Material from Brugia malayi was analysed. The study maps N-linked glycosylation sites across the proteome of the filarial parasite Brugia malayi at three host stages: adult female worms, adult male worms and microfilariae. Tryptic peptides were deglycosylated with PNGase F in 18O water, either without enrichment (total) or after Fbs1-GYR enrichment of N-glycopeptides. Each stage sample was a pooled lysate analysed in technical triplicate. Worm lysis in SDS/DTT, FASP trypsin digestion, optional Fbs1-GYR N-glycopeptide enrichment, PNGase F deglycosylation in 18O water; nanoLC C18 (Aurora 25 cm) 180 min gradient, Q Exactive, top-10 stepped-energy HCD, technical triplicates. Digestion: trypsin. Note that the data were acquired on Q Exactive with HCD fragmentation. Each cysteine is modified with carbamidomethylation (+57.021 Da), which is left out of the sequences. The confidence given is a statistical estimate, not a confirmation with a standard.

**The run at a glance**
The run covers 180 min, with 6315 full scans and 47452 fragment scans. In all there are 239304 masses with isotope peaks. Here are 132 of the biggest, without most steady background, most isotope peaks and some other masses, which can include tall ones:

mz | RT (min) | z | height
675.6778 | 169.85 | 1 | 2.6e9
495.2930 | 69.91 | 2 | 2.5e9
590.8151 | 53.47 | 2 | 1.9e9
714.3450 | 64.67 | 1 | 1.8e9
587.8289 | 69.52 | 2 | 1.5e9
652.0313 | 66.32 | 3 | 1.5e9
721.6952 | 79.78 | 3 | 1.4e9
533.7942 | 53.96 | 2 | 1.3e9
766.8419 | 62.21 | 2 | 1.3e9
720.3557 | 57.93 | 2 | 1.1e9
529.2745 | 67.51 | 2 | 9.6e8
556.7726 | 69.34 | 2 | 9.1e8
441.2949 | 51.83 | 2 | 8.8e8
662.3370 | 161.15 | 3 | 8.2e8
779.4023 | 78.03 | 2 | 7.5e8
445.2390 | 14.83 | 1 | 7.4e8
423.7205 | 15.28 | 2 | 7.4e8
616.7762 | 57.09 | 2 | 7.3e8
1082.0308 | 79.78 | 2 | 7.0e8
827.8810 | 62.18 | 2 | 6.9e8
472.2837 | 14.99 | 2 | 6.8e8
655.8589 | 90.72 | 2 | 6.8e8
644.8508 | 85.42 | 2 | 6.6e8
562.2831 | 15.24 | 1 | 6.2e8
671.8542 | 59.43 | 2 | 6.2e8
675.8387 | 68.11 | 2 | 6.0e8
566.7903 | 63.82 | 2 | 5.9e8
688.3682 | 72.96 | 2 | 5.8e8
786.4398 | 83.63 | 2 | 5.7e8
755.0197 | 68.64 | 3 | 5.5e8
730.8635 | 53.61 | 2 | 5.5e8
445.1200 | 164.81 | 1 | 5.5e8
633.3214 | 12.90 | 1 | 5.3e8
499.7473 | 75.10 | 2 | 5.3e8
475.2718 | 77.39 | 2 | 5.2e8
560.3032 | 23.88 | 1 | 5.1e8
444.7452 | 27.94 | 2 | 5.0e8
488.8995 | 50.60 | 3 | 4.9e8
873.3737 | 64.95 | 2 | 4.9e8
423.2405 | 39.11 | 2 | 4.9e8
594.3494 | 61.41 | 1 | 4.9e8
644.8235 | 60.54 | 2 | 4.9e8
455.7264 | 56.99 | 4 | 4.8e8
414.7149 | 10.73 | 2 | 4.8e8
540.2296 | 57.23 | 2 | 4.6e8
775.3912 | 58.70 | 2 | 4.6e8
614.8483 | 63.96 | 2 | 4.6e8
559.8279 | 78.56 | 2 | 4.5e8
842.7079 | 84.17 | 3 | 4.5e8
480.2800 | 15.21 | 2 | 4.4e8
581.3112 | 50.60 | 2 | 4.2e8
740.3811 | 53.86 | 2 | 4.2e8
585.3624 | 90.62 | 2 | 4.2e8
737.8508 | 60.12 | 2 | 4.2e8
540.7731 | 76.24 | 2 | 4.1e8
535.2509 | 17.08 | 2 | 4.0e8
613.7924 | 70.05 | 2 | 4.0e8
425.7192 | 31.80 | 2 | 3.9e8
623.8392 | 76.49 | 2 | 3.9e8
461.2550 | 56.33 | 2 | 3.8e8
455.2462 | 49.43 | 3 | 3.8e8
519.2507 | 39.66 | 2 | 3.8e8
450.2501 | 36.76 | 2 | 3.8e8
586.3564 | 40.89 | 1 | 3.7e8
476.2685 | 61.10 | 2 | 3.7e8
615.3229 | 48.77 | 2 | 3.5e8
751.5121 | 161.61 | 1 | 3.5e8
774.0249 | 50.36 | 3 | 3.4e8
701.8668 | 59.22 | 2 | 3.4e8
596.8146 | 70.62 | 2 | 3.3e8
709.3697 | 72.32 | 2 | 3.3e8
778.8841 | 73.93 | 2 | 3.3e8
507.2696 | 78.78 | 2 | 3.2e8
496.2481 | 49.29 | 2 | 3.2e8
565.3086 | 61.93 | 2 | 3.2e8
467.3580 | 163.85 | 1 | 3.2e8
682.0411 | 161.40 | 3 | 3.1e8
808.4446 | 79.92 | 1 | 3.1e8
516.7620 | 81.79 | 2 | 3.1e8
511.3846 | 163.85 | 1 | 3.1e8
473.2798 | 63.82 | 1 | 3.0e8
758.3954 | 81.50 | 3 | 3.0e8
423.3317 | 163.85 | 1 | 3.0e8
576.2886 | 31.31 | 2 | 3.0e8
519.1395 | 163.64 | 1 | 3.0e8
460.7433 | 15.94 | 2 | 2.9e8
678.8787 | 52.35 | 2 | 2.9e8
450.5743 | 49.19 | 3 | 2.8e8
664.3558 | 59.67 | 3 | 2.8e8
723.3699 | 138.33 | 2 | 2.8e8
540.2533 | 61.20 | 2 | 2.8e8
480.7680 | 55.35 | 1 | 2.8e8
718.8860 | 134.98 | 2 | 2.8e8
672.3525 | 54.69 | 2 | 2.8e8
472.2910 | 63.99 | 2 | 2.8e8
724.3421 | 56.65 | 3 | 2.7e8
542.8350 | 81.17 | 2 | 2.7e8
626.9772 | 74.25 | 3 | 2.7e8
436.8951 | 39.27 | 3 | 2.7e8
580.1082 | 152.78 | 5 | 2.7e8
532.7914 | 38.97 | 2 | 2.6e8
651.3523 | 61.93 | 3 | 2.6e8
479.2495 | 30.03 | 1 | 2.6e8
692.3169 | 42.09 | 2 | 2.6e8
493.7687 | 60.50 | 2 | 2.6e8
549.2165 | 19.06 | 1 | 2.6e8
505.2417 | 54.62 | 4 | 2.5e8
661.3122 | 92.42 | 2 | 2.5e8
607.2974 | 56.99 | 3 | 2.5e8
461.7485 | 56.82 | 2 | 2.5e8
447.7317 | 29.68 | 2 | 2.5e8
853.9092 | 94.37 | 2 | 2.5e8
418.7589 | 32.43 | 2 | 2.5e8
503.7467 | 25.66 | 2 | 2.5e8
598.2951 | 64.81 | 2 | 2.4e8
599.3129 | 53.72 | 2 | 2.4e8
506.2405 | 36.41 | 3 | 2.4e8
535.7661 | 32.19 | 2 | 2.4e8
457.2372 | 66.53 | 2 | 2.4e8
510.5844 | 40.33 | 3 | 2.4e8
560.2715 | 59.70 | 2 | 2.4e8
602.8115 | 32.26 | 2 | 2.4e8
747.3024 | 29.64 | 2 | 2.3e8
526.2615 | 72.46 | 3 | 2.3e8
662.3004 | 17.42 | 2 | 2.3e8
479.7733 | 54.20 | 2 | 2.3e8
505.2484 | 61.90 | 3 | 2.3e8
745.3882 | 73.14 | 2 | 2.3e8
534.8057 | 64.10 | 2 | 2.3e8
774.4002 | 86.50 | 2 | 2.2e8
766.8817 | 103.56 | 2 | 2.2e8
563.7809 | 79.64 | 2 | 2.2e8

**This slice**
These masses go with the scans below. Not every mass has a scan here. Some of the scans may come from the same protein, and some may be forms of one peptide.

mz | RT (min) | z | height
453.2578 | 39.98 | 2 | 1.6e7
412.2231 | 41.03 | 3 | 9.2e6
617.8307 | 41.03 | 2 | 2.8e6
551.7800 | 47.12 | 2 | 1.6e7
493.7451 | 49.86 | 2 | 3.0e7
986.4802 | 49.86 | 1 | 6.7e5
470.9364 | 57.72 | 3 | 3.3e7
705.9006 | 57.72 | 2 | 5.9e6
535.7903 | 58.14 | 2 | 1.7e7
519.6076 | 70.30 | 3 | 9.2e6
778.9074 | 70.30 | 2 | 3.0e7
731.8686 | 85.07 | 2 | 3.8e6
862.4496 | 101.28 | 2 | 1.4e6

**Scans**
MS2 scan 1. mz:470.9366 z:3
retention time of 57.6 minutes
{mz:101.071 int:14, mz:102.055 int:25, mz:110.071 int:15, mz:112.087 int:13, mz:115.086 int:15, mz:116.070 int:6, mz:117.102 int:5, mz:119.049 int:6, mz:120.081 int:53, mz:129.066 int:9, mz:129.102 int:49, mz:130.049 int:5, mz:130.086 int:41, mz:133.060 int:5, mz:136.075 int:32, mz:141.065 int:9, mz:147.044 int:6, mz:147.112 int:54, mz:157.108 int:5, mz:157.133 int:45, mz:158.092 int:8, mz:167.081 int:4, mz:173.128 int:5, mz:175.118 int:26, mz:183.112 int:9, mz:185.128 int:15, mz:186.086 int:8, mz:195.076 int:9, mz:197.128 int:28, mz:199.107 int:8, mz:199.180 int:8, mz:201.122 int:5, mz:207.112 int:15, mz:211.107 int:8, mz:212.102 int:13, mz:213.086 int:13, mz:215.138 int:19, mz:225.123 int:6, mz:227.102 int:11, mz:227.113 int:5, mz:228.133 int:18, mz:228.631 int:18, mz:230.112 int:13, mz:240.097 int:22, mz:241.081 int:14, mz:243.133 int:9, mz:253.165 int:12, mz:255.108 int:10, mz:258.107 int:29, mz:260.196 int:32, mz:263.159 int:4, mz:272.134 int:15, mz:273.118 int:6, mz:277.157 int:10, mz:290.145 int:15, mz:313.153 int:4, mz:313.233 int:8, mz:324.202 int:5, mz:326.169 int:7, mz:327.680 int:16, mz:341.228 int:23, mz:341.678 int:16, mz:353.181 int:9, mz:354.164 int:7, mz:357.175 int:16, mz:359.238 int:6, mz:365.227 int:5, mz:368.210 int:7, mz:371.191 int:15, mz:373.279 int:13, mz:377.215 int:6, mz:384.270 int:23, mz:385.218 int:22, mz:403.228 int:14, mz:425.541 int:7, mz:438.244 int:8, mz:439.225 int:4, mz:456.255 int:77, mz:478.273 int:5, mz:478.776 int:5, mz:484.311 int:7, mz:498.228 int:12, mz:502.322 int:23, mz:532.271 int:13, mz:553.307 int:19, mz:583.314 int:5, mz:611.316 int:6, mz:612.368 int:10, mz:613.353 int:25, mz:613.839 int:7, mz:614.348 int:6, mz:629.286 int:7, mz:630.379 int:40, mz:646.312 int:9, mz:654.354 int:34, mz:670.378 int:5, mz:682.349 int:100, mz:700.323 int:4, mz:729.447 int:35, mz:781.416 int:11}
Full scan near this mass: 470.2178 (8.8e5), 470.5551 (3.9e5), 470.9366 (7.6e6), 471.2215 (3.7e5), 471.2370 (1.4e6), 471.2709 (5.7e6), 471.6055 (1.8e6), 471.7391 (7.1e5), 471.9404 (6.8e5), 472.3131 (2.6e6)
Sequences that fit: {"ALRDPEVQEILK": "firm"}
From: Stress-induced-phosphoprotein 1 (bma-sti-1, A0A0J9Y4X1)
Peak identities: 147.112 y1 +K | 260.196 y2 +L | 373.279 y3 +I | 502.322 y4 +E | 630.379 y5 +Q | 729.447 y6 +V | 365.227 y6++ | 478.273 y8++ +PE | 613.839 y10++ +RD | 670.378 y11++ +L | 185.128 b2 +AL | 341.228 b3 +R | 456.255 b4 +D | 228.631 b4++ | 553.307 b5 +P | 277.157 b5++ | 682.349 b6 +E | 341.678 b6++ | 781.416 b7 +V | 129.102 y1-H2O | 130.086 y1-NH3 | 484.311 y4-H2O | 612.368 y5-H2O | 613.353 y5-NH3 | 324.202 b3-NH3 | 438.244 b4-H2O | 439.225 b4-NH3 | 157.133 a2 | 313.233 a3 | 654.354 a6 | 199.107 internal PE-CO | 213.086 internal DP | 215.138 internal EI-CO | 225.123 internal EI-H2O | 227.102 internal PE | 228.133 internal VQ | 230.112 internal QE-CO | 240.097 internal QE-H2O | 243.133 internal EI | 258.107 internal QE | 272.134 internal RD | 326.169 internal PEV | 353.181 internal QEI-H2O | 357.175 internal EVQ | 371.191 internal QEI | 385.218 internal LRD | 498.228 internal RDPE | 101.071 Q immonium | 102.055 E immonium | 112.087 R-NH3 immonium | 478.776 y8++ isotope

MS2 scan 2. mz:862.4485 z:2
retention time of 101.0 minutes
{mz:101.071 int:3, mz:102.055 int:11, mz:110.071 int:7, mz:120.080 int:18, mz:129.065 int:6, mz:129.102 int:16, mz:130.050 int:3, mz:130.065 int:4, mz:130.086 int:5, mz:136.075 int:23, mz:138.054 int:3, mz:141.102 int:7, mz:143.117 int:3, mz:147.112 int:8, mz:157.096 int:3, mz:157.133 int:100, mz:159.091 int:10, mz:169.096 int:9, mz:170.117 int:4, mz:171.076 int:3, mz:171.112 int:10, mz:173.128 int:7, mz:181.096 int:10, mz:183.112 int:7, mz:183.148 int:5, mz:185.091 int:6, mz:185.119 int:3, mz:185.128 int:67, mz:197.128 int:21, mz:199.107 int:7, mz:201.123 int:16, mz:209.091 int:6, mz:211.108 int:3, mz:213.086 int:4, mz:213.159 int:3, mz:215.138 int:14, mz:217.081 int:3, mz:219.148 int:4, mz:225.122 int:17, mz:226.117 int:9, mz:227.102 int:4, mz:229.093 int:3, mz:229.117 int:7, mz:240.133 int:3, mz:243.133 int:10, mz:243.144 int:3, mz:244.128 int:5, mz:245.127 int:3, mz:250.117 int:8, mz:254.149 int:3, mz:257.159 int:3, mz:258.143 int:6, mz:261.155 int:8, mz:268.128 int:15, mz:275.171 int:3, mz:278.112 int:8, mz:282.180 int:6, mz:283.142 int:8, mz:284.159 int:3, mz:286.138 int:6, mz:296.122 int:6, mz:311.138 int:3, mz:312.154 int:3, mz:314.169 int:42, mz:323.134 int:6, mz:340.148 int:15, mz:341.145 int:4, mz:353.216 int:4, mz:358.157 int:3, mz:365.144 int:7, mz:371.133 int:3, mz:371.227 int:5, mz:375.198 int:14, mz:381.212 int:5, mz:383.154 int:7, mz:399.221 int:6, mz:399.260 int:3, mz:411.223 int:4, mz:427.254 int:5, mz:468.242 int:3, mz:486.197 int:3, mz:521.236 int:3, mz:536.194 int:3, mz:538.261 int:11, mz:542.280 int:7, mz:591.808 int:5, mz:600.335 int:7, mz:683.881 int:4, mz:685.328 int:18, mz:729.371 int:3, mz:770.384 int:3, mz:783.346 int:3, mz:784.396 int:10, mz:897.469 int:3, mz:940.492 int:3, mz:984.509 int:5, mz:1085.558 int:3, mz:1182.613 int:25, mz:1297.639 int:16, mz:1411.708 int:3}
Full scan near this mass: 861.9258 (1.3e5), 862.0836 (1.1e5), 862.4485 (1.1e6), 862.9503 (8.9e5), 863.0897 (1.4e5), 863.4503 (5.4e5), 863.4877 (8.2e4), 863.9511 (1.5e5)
Sequences that fit: {"AIEIDPTSIVFYNNK": "firm"}
From: Stress-induced-phosphoprotein 1 (bma-sti-1, A0A0J9Y4X1)
Peak identities: 147.112 y1 +K | 261.155 y2 +N | 375.198 y3 +N | 538.261 y4 +Y | 685.328 y5 +F | 784.396 y6 +V | 984.509 y8 +SI | 1085.558 y9 +T | 1182.613 y10 +P | 591.808 y10++ | 1297.639 y11 +D | 770.384 y13++ +EI | 185.128 b2 +AI | 314.169 b3 +E | 427.254 b4 +I | 542.280 b5 +D | 940.492 b9 | 129.102 y1-H2O | 130.086 y1-NH3 | 243.144 y2-H2O | 244.128 y2-NH3 | 521.236 y4-NH3 | 157.133 a2 | 399.260 a4 | 171.112 internal PT-CO | 173.128 internal SI-CO | 181.096 internal PT-H2O | 183.112 internal SI-H2O | 185.091 internal DP-CO | 199.107 internal PT | 201.123 internal SI | 213.086 internal DP | 213.159 internal IV | 215.138 internal IE-CO | 225.122 internal IE-H2O | 229.093 internal NN | 229.117 internal ID | 243.133 internal IE | 250.117 internal YN-CO | 268.128 internal PTS-H2O | 278.112 internal YN | 283.142 internal FY-CO | 286.138 internal PTS | 311.138 internal FY | 340.148 internal EID-H2O | 358.157 internal EID | 399.221 internal PTSI | 102.055 E immonium | 120.080 F immonium | 136.075 Y immonium

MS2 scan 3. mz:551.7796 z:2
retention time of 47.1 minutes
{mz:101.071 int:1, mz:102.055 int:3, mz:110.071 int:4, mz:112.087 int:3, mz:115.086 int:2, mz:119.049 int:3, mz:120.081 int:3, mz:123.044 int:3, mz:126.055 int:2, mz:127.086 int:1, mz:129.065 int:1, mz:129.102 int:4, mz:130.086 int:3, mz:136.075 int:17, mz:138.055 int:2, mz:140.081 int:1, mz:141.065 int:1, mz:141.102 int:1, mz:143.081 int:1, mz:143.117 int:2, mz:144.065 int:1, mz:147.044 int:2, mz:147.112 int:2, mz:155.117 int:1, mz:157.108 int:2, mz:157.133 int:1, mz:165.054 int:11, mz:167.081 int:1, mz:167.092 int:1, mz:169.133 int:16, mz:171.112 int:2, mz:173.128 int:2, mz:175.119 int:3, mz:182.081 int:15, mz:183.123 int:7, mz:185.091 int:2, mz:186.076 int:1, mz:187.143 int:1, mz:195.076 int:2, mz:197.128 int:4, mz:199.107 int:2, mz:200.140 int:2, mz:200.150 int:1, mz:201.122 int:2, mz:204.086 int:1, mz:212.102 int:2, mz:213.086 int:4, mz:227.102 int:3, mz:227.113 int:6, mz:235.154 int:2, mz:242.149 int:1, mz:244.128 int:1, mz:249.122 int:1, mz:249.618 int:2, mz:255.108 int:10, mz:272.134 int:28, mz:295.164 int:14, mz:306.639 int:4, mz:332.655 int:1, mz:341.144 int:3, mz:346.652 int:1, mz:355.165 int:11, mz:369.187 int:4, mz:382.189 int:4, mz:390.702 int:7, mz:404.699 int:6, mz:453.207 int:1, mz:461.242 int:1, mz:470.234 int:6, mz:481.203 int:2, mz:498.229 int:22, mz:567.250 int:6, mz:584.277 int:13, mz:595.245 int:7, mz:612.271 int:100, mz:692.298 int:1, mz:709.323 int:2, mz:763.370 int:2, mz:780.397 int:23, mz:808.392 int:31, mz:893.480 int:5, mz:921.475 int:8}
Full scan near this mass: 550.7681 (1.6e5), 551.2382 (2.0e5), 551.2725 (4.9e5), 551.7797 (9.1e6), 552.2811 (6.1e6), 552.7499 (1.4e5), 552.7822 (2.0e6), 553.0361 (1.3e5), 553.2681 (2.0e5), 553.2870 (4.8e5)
Sequences that fit: {"RDPENPVLY": "firm"}
From: Stress-induced-phosphoprotein 1 (bma-sti-1, A0A0J9Y4X1)
Peak identities: 182.081 y1 +Y | 295.164 y2 +L | 272.134 b2 +RD | 369.187 b3 +P | 498.229 b4 +E | 249.618 b4++ | 612.271 b5 +N | 306.639 b5++ | 709.323 b6 +P | 355.165 b6++ | 808.392 b7 +V | 404.699 b7++ | 921.475 b8 +L | 461.242 b8++ | 255.108 b2-NH3 | 481.203 b4-NH3 | 595.245 b5-NH3 | 692.298 b6-NH3 | 346.652 b6-NH3++ | 470.234 a4 | 584.277 a5 | 780.397 a7 | 893.480 a8 | 169.133 internal PV-CO | 185.091 internal DP-CO | 197.128 internal PV | 199.107 internal PE-CO | 212.102 internal NP | 213.086 internal DP | 227.102 internal PE | 341.144 internal PEN | 102.055 E immonium | 112.087 R-NH3 immonium | 136.075 Y immonium

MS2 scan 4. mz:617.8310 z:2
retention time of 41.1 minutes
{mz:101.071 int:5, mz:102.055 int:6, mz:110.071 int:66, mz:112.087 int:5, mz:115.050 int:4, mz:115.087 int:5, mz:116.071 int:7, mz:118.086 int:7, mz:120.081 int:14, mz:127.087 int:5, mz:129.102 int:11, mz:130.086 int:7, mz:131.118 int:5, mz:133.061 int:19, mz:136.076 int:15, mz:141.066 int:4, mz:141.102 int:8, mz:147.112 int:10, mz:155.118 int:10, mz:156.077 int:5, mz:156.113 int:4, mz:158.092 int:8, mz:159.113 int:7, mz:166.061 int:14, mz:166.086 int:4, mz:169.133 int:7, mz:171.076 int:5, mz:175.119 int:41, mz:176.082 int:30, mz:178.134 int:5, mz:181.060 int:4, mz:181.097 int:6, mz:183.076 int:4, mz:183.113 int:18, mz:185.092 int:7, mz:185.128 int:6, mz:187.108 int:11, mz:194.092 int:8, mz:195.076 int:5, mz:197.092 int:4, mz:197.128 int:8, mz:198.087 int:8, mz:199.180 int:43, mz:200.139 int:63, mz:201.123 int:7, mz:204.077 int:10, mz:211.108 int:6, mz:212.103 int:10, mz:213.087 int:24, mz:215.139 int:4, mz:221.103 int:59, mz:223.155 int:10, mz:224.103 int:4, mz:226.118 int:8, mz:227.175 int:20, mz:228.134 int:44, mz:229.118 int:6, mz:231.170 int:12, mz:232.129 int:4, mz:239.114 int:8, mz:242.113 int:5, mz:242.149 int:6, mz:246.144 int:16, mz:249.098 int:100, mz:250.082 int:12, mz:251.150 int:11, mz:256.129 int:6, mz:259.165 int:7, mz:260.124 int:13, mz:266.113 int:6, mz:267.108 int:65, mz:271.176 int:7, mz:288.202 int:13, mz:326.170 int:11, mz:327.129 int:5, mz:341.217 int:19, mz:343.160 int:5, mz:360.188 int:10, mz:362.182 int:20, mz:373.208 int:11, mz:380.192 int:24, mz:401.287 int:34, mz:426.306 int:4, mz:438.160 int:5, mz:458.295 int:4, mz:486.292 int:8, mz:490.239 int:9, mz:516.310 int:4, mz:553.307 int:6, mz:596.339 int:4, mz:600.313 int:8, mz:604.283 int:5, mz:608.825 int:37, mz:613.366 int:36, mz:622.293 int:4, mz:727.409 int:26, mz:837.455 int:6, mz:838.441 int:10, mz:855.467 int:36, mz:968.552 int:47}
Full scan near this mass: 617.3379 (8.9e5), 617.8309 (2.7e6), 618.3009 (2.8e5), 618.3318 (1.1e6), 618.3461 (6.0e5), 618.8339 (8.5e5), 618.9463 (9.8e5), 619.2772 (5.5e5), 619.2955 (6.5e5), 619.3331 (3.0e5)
Sequences that fit: {"EHLQNPDILR": "firm"}
From: Stress-induced-phosphoprotein 1 (bma-sti-1, A0A0J9Y4X1)
Peak identities: 175.119 y1 +R | 288.202 y2 +L | 401.287 y3 +I | 516.310 y4 +D | 613.366 y5 +P | 727.409 y6 +N | 855.467 y7 +Q | 968.552 y8 +L | 553.307 y9++ +H | 267.108 b2 +EH | 380.192 b3 +L | 622.293 b5 +QN | 158.092 y1-NH3 | 271.176 y2-NH3 | 596.339 y5-NH3 | 837.455 y7-H2O | 838.441 y7-NH3 | 249.098 b2-H2O | 362.182 b3-H2O | 490.239 b4-H2O | 604.283 b5-H2O | 102.055 a1 | 239.114 a2 | 608.825 p-H2O++ | 185.092 internal PD-CO | 199.180 internal IL-CO | 201.123 internal DI-CO | 212.103 internal NP | 213.087 internal PD | 223.155 internal HL-CO | 227.175 internal IL | 229.118 internal DI | 242.149 internal LQ | 251.150 internal HL | 326.170 internal PDI | 327.129 internal NPD | 101.071 Q immonium | 110.071 H immonium | 112.087 R-NH3 immonium

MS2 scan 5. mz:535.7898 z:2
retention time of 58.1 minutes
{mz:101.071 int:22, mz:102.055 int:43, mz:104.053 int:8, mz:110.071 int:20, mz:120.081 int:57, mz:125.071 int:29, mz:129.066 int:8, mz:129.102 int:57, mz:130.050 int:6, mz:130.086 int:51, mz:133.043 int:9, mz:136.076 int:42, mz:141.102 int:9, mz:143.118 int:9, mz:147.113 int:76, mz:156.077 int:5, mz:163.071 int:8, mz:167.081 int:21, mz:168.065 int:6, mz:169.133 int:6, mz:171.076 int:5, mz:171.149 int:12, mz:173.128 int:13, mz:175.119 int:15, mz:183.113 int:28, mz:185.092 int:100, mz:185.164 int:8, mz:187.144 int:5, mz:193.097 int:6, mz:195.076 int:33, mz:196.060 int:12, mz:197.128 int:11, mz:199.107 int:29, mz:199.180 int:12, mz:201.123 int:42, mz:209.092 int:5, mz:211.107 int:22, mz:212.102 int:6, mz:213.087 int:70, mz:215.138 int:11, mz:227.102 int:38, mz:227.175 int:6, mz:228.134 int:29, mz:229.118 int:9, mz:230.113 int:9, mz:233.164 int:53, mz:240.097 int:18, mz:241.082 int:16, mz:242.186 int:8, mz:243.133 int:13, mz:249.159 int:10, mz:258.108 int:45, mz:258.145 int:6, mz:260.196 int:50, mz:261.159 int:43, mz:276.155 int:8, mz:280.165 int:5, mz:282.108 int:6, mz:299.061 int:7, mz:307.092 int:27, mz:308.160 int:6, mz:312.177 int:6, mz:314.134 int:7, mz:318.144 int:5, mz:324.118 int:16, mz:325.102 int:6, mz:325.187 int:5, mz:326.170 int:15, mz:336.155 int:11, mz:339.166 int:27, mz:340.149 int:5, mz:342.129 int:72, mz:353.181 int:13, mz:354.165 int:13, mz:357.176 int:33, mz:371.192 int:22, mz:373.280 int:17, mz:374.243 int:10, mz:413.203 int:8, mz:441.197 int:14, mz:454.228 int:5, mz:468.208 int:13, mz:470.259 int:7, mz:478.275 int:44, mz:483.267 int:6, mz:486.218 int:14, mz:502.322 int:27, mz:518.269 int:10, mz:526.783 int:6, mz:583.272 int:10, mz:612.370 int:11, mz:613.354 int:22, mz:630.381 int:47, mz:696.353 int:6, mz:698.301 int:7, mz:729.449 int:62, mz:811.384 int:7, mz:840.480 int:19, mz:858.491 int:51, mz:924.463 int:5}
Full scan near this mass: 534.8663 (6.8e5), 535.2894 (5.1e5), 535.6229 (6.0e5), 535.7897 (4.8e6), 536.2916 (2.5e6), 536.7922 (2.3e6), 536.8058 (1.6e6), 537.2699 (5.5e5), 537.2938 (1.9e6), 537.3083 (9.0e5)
Compared with scan 1, the neutral mass is about 340.22 Da lighter. Shared peaks include that scan's y1, y2, y3, y4, y5, y6 and y8++. Shifted by that mass: scan 1's b5 to 213.087 (b2 here), b6 to 342.129 (b3 here), b7 to 441.197 (b4 here).
Sequences that fit: {"DPEVQEILK": "firm"}
From: Stress-induced-phosphoprotein 1 (bma-sti-1, A0A0J9Y4X1)
Peak identities: 147.113 y1 +K | 260.196 y2 +L | 373.280 y3 +I | 502.322 y4 +E | 630.381 y5 +Q | 729.449 y6 +V | 858.491 y7 +E | 478.275 y8++ +P | 213.087 b2 +DP | 342.129 b3 +E | 441.197 b4 +V | 698.301 b6 +QE | 811.384 b7 +I | 924.463 b8 +L | 129.102 y1-H2O | 130.086 y1-NH3 | 242.186 y2-H2O | 612.370 y5-H2O | 613.354 y5-NH3 | 840.480 y7-H2O | 195.076 b2-H2O | 324.118 b3-H2O | 185.092 a2 | 314.134 a3 | 413.203 a4 | 526.783 p-H2O++ | 199.107 internal PE-CO | 199.180 internal IL-CO | 201.123 internal EV-CO | 209.092 internal PE-H2O | 211.107 internal EV-H2O | 215.138 internal EI-CO | 227.102 internal PE | 227.175 internal IL | 228.134 internal VQ | 229.118 internal EV | 230.113 internal QE-CO | 240.097 internal QE-H2O | 243.133 internal EI | 258.108 internal QE | 308.160 internal PEV-H2O | 326.170 internal PEV | 339.166 internal EVQ-H2O | 353.181 internal QEI-H2O | 357.176 internal EVQ | 371.192 internal QEI | 454.228 internal PEVQ | 470.259 internal VQEI | 486.218 internal EVQE | 583.272 internal PEVQE | 696.353 internal PEVQEI | 101.071 Q immonium | 102.055 E immonium

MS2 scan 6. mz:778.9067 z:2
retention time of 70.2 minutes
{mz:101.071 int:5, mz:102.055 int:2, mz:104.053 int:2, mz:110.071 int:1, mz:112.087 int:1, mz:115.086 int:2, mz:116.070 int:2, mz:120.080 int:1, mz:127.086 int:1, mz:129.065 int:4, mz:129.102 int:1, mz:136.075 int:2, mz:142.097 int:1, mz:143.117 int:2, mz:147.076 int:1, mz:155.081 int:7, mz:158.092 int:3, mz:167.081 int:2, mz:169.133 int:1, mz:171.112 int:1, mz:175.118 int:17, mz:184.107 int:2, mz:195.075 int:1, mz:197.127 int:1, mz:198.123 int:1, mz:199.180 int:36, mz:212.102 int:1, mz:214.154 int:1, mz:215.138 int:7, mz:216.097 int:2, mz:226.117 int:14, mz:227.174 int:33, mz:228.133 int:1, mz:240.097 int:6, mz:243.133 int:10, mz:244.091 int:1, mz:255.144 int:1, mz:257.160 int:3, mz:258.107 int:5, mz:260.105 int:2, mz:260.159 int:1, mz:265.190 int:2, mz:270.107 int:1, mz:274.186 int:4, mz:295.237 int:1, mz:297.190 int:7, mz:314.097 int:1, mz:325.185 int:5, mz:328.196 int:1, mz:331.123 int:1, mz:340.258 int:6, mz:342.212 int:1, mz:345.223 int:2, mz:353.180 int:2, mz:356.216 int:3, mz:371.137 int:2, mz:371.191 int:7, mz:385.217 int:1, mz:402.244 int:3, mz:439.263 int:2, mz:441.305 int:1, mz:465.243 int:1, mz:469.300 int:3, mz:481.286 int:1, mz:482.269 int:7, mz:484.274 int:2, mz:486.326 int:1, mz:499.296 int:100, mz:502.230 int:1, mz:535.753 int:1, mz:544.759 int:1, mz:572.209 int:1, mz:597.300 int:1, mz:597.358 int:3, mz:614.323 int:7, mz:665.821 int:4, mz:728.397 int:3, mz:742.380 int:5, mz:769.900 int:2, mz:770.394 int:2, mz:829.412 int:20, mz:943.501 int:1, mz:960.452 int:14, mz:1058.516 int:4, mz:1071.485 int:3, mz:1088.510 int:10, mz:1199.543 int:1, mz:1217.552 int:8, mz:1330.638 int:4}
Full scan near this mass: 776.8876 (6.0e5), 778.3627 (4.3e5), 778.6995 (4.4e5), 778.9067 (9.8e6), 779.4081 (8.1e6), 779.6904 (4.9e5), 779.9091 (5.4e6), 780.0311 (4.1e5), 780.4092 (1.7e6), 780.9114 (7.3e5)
Sequences that fit: {"LLLEQMSQDPGAVR": "firm"}
From: Stress-induced-phosphoprotein 1 (bma-sti-1, A0A0J9Y4X1)
Peak identities: 175.118 y1 +R | 274.186 y2 +V | 345.223 y3 +A | 402.244 y4 +G | 499.296 y5 +P | 614.323 y6 +D | 742.380 y7 +Q | 829.412 y8 +S | 960.452 y9 +M | 1088.510 y10 +Q | 544.759 y10++ | 1217.552 y11 +E | 1330.638 y12 +L | 665.821 y12++ | 227.174 b2 +LL | 340.258 b3 +L | 469.300 b4 +E | 597.358 b5 +Q | 728.397 b6 +M | 1058.516 b9 +SQD | 158.092 y1-NH3 | 257.160 y2-NH3 | 328.196 y3-NH3 | 385.217 y4-NH3 | 482.269 y5-NH3 | 597.300 y6-NH3 | 1071.485 y10-NH3 | 535.753 y10-H2O++ | 1199.543 y11-H2O | 199.180 a2 | 441.305 a4 | 769.900 p-H2O++ | 770.394 p-NH3++ | 127.086 internal PG-CO | 129.065 internal GA | 143.117 internal AV-CO | 155.081 internal PG | 171.112 internal AV | 215.138 internal LE-CO | 216.097 internal SQ | 226.117 internal PGA | 228.133 internal GAV | 240.097 internal EQ-H2O | 243.133 internal LE | 244.091 internal QD | 258.107 internal EQ | 260.105 internal QM | 270.107 internal DPG | 325.185 internal PGAV | 331.123 internal SQD | 353.180 internal LEQ-H2O | 356.216 internal LLE | 371.191 internal LEQ | 484.274 internal LLEQ | 502.230 internal LEQM | 101.071 Q immonium | 102.055 E immonium | 104.053 M immonium | 112.087 R-NH3 immonium

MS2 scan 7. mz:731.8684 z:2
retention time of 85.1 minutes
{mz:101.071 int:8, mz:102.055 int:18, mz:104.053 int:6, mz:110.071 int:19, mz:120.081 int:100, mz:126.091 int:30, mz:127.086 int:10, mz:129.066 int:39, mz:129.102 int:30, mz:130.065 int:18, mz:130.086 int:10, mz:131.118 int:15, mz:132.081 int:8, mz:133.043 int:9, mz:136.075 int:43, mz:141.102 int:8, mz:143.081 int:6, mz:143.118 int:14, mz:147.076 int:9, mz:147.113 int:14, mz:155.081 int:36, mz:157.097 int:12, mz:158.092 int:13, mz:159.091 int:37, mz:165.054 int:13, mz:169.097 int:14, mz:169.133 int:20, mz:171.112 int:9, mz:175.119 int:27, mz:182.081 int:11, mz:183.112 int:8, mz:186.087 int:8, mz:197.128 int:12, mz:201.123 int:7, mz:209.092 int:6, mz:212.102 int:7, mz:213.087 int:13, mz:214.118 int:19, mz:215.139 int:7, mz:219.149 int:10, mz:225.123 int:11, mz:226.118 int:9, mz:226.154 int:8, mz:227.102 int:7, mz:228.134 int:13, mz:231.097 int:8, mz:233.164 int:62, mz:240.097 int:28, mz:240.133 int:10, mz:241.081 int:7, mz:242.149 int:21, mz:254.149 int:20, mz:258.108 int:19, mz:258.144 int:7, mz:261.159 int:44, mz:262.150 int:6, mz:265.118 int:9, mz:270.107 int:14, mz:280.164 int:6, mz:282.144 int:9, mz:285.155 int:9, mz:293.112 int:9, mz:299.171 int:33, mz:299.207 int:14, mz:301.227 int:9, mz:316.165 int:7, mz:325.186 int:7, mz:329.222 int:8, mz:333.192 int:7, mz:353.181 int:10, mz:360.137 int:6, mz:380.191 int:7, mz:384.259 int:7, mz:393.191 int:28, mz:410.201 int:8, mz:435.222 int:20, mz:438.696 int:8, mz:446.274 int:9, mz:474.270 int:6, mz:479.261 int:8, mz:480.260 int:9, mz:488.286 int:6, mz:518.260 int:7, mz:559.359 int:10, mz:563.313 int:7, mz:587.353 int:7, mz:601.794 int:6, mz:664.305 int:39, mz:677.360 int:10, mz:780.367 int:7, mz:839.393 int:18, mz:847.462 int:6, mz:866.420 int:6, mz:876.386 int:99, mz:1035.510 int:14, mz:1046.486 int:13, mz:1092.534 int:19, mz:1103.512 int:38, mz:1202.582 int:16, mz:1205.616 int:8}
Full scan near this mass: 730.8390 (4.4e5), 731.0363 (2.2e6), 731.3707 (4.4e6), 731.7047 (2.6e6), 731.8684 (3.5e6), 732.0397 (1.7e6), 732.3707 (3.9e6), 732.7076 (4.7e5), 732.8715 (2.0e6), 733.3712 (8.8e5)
Sequences that fit: {"LFVGGLPDGVDSMR": "firm"}
From: RNA-binding protein lark, putative (Bma-rnp-1, A0A4E9FRG2)
Peak identities: 175.119 y1 +R | 393.191 y3 +SM | 664.305 y6 +GVD | 876.386 y8 +PD | 438.696 y8++ | 1046.486 y10 +GL | 1103.512 y11 +G | 1202.582 y12 +V | 601.794 y12++ | 261.159 b2 +LF | 474.270 b5 +VGG | 587.353 b6 +L | 158.092 y1-NH3 | 233.164 a2 | 446.274 a5 | 559.359 a6 | 214.118 internal VGG | 228.134 internal GGL | 270.107 internal PDG | 325.186 internal GGLP | 104.053 M immonium | 120.081 F immonium

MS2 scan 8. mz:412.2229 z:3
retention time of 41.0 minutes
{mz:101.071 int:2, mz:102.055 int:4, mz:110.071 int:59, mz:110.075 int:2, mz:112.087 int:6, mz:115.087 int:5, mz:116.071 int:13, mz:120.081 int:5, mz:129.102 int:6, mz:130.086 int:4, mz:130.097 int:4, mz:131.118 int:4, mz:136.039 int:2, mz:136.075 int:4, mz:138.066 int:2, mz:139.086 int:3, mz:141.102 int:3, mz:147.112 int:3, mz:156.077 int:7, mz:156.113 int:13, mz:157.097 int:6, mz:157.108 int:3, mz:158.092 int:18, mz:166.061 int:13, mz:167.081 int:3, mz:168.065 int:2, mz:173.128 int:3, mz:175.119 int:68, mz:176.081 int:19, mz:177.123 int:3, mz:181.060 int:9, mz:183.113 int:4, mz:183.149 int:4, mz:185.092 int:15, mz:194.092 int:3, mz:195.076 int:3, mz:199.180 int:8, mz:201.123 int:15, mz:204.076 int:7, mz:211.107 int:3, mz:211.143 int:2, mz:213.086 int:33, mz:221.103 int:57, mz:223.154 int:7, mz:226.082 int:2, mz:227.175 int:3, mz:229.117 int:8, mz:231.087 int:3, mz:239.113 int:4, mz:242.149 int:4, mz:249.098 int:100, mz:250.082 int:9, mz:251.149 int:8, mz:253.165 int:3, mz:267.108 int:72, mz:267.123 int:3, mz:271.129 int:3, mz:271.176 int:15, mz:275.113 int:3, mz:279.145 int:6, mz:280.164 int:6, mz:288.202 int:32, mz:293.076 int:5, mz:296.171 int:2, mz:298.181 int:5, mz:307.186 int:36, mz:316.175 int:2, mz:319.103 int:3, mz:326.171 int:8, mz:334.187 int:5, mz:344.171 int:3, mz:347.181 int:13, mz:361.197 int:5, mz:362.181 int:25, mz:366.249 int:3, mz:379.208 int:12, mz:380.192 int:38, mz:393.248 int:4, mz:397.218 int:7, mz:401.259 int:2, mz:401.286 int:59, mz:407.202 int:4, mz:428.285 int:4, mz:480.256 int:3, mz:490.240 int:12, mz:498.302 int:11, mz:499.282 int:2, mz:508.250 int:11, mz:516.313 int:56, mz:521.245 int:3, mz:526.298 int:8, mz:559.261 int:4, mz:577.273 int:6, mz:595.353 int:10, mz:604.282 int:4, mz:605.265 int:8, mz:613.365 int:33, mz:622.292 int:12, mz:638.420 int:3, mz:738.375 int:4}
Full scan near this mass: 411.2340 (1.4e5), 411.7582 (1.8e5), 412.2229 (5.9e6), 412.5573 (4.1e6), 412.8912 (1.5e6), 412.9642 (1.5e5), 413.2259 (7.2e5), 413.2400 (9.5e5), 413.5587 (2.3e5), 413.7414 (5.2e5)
The same neutral mass as scan 4, at another charge and at about the same time. Shared peaks include scan 4's b2, b3, b5, y1, y2, y3, y4 and y5.
Sequences that fit: {"EHLQNPDILR": "firm"}
From: Stress-induced-phosphoprotein 1 (bma-sti-1, A0A0J9Y4X1)
Peak identities: 175.119 y1 +R | 288.202 y2 +L | 401.286 y3 +I | 516.313 y4 +D | 613.365 y5 +P | 307.186 y5++ | 267.108 b2 +EH | 380.192 b3 +L | 508.250 b4 +Q | 622.292 b5 +N | 157.108 y1-H2O | 158.092 y1-NH3 | 271.176 y2-NH3 | 498.302 y4-H2O | 499.282 y4-NH3 | 595.353 y5-H2O | 298.181 y5-H2O++ | 249.098 b2-H2O | 362.181 b3-H2O | 490.240 b4-H2O | 604.282 b5-H2O | 605.265 b5-NH3 | 102.055 a1 | 239.113 a2 | 480.256 a4 | 185.092 internal PD-CO | 199.180 internal IL-CO | 201.123 internal DI-CO | 213.086 internal PD | 223.154 internal HL-CO | 227.175 internal IL | 229.117 internal DI | 242.149 internal LQ | 251.149 internal HL | 326.171 internal PDI | 379.208 internal HLQ | 101.071 Q immonium | 110.071 H immonium | 112.087 R-NH3 immonium

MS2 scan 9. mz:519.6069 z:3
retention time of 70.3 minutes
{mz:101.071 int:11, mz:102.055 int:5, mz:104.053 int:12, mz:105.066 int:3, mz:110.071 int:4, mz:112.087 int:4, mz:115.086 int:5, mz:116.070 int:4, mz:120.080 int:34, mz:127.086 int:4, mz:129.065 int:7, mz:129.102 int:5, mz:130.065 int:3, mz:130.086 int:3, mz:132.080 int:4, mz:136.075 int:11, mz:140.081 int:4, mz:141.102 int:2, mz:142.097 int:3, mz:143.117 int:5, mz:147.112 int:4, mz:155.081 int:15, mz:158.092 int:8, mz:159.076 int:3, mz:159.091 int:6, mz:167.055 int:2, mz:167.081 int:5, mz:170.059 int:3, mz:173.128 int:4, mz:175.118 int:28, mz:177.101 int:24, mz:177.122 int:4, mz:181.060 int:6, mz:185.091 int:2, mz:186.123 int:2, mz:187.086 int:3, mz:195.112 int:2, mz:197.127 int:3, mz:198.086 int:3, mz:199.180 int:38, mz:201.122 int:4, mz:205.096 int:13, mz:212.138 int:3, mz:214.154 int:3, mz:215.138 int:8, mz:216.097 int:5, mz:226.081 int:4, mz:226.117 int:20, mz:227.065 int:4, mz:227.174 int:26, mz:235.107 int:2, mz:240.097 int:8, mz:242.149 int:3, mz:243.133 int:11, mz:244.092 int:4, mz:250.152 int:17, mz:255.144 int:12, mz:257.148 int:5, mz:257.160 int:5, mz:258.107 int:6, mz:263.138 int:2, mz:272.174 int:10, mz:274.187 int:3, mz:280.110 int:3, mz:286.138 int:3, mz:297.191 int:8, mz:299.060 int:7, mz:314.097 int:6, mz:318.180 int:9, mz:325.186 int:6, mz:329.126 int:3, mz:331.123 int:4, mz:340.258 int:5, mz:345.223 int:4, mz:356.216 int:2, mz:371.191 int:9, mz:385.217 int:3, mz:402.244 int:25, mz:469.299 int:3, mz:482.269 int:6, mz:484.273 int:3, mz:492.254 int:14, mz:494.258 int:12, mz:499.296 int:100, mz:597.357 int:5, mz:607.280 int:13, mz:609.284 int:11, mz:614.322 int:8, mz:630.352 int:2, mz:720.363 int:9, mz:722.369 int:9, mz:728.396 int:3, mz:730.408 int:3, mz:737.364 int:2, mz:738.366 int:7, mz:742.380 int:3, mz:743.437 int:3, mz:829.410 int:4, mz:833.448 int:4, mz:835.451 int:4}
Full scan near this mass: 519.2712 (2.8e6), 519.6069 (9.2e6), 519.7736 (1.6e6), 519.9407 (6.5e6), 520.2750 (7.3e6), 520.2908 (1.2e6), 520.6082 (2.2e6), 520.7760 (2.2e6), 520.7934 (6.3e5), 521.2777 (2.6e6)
The same neutral mass as scan 6, in a different charge state and at about the same time. Shared peaks include that scan's y1, y2, y3, y4, y5, y6, y7 and y8.
Sequences that fit: {"LLLEQMSQDPGAVR": "firm"}
From: Stress-induced-phosphoprotein 1 (bma-sti-1, A0A0J9Y4X1)
Peak identities: 175.118 y1 +R | 274.187 y2 +V | 345.223 y3 +A | 402.244 y4 +G | 499.296 y5 +P | 250.152 y5++ | 614.322 y6 +D | 742.380 y7 +Q | 829.410 y8 +S | 609.284 y11++ +EQM | 722.369 y13++ +LL | 227.174 b2 +LL | 340.258 b3 +L | 469.299 b4 +E | 597.357 b5 +Q | 728.396 b6 +M | 158.092 y1-NH3 | 257.160 y2-NH3 | 385.217 y4-NH3 | 482.269 y5-NH3 | 199.180 a2 | 127.086 internal PG-CO | 129.065 internal GA | 155.081 internal PG | 198.086 internal SQ-H2O | 215.138 internal LE-CO | 216.097 internal SQ | 226.117 internal PGA | 240.097 internal EQ-H2O | 243.133 internal LE | 244.092 internal QD | 258.107 internal EQ | 325.186 internal PGAV | 331.123 internal SQD | 356.216 internal LLE | 371.191 internal LEQ | 484.273 internal LLEQ | 101.071 Q immonium | 102.055 E immonium | 104.053 M immonium | 112.087 R-NH3 immonium

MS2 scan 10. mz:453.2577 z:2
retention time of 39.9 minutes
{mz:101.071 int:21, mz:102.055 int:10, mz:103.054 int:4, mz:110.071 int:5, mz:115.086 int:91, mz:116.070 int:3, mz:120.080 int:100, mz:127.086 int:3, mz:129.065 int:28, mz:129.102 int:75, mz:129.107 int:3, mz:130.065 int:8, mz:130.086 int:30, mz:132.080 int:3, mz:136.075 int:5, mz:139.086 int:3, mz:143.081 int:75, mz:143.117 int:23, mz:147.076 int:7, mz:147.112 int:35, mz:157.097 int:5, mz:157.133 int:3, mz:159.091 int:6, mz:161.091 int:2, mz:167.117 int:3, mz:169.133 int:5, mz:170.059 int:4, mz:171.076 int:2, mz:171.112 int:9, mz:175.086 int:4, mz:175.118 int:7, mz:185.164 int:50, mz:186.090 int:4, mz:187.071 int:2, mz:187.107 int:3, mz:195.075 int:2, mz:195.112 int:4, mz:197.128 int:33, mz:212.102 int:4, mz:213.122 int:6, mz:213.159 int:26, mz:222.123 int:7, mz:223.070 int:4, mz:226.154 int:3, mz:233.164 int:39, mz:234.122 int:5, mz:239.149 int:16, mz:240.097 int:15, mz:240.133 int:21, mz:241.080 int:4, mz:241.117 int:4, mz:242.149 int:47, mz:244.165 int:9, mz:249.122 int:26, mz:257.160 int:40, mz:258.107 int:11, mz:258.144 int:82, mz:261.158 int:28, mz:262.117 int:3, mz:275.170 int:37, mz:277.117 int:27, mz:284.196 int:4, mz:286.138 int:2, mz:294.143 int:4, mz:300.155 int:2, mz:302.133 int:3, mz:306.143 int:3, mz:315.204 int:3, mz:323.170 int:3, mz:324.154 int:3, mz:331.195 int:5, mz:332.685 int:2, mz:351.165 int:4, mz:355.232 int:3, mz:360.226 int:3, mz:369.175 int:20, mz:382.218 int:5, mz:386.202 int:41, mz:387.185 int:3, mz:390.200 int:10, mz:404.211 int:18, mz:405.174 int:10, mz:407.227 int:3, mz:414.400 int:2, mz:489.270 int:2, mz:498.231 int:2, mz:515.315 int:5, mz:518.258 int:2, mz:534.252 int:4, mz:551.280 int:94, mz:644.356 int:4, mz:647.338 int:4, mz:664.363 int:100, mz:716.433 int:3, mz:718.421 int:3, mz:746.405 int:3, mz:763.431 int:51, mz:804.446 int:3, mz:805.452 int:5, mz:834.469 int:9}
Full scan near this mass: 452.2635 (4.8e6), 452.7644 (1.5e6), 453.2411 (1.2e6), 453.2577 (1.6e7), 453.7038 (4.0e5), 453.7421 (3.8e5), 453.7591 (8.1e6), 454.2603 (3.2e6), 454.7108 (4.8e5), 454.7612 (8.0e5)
Sequences that fit: {"AAVLFEQK": "firm"}
From: Stress-induced-phosphoprotein 1 (bma-sti-1, A0A0J9Y4X1)
Peak identities: 147.112 y1 +K | 275.170 y2 +Q | 404.211 y3 +E | 551.280 y4 +F | 664.363 y5 +L | 332.685 y5++ | 763.431 y6 +V | 382.218 y6++ | 834.469 y7 +A | 143.081 b2 +AA | 242.149 b3 +V | 355.232 b4 +L | 129.102 y1-H2O | 130.086 y1-NH3 | 257.160 y2-H2O | 258.144 y2-NH3 | 386.202 y3-H2O | 387.185 y3-NH3 | 534.252 y4-NH3 | 647.338 y5-NH3 | 746.405 y6-NH3 | 115.086 a2 | 143.117 internal AV-CO | 171.112 internal AV | 185.164 internal VL-CO | 213.159 internal VL | 233.164 internal LF-CO | 240.097 internal EQ-H2O | 249.122 internal FE-CO | 258.107 internal EQ | 261.158 internal LF | 277.117 internal FE | 284.196 internal AVL | 360.226 internal VLF | 390.200 internal LFE | 405.174 internal FEQ | 489.270 internal VLFE | 518.258 internal LFEQ | 101.071 Q immonium | 102.055 E immonium | 120.080 F immonium

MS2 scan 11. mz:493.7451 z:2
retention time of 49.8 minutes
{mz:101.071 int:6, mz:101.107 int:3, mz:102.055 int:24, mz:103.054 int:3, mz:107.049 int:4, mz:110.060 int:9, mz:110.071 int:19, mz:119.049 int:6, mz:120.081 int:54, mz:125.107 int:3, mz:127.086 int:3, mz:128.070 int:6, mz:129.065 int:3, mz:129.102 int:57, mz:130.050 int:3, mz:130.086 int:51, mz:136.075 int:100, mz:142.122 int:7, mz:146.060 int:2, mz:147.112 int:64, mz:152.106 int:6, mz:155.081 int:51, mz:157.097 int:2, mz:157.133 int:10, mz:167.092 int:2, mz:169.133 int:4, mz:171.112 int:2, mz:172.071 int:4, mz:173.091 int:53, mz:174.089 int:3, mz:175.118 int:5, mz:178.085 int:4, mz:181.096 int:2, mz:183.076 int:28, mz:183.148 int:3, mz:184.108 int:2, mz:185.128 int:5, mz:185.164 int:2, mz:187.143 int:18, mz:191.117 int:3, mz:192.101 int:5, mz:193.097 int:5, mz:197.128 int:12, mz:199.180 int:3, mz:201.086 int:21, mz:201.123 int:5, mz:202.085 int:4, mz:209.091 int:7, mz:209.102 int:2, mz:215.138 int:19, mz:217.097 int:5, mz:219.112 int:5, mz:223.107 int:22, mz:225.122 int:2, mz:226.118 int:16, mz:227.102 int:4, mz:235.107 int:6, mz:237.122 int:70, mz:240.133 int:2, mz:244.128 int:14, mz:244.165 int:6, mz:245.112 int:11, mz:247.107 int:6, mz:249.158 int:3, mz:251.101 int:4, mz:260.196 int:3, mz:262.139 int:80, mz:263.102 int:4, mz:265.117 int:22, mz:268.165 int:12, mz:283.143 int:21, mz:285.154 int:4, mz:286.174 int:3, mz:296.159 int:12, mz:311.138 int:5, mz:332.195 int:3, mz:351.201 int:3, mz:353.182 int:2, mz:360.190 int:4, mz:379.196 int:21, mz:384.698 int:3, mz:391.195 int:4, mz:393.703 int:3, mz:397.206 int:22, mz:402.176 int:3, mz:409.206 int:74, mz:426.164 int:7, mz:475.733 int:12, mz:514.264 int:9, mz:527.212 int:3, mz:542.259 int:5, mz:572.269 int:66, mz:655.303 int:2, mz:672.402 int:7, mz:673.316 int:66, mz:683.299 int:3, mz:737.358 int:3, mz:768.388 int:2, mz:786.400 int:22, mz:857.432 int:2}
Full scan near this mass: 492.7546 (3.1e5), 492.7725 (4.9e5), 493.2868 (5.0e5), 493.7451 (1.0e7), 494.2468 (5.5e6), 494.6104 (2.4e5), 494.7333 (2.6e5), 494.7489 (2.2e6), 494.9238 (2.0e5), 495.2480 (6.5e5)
Sequences that fit: {"EALTYFDK": "firm"}
From: Stress-induced-phosphoprotein 1 (bma-sti-1, A0A0J9Y4X1)
Peak identities: 147.112 y1 +K | 262.139 y2 +D | 409.206 y3 +F | 572.269 y4 +Y | 673.316 y5 +T | 786.400 y6 +L | 393.703 y6++ | 857.432 y7 +A | 201.086 b2 +EA | 129.102 y1-H2O | 130.086 y1-NH3 | 244.128 y2-H2O | 245.112 y2-NH3 | 391.195 y3-H2O | 655.303 y5-H2O | 768.388 y6-H2O | 384.698 y6-H2O++ | 183.076 b2-H2O | 296.159 b3-H2O | 397.206 b4-H2O | 102.055 a1 | 173.091 a2 | 286.174 a3 | 157.133 internal AL-CO | 185.128 internal AL | 187.143 internal LT-CO | 197.128 internal LT-H2O | 215.138 internal LT | 235.107 internal FD-CO | 237.122 internal TY-CO | 247.107 internal TY-H2O | 263.102 internal FD | 265.117 internal TY | 283.143 internal YF-CO | 311.138 internal YF | 426.164 internal YFD | 527.212 internal TYFD | 101.107 K immonium | 120.081 F immonium | 136.075 Y immonium

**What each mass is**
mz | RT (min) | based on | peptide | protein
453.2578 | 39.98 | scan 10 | AAVLFEQK | bma-sti-1
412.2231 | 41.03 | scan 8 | EHLQNPDILR | bma-sti-1
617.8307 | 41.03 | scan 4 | EHLQNPDILR | bma-sti-1
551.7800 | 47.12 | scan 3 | RDPENPVLY | bma-sti-1
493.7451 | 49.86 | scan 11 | EALTYFDK | bma-sti-1
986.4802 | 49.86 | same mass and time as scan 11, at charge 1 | EALTYFDK | bma-sti-1
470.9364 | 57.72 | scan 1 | ALRDPEVQEILK | bma-sti-1
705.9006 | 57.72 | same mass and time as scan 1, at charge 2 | ALRDPEVQEILK | bma-sti-1
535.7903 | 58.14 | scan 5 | DPEVQEILK | bma-sti-1
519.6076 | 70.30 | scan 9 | LLLEQMSQDPGAVR | bma-sti-1
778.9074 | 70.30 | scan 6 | LLLEQMSQDPGAVR | bma-sti-1
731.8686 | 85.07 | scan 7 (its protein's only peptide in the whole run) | LFVGGLPDGVDSMR | Bma-rnp-1 (rests on one peptide)
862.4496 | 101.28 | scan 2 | AIEIDPTSIVFYNNK | bma-sti-1

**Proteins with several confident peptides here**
- Scans 1, 2, 3, 4, 5, 6, 8, 9, 10 and 11: 8 peptides of Stress-induced-phosphoprotein 1 (bma-sti-1, A0A0J9Y4X1). These scans cover residues 30-52, 97-104, 168-176, 265-276 and 282-305 of its 319 residues.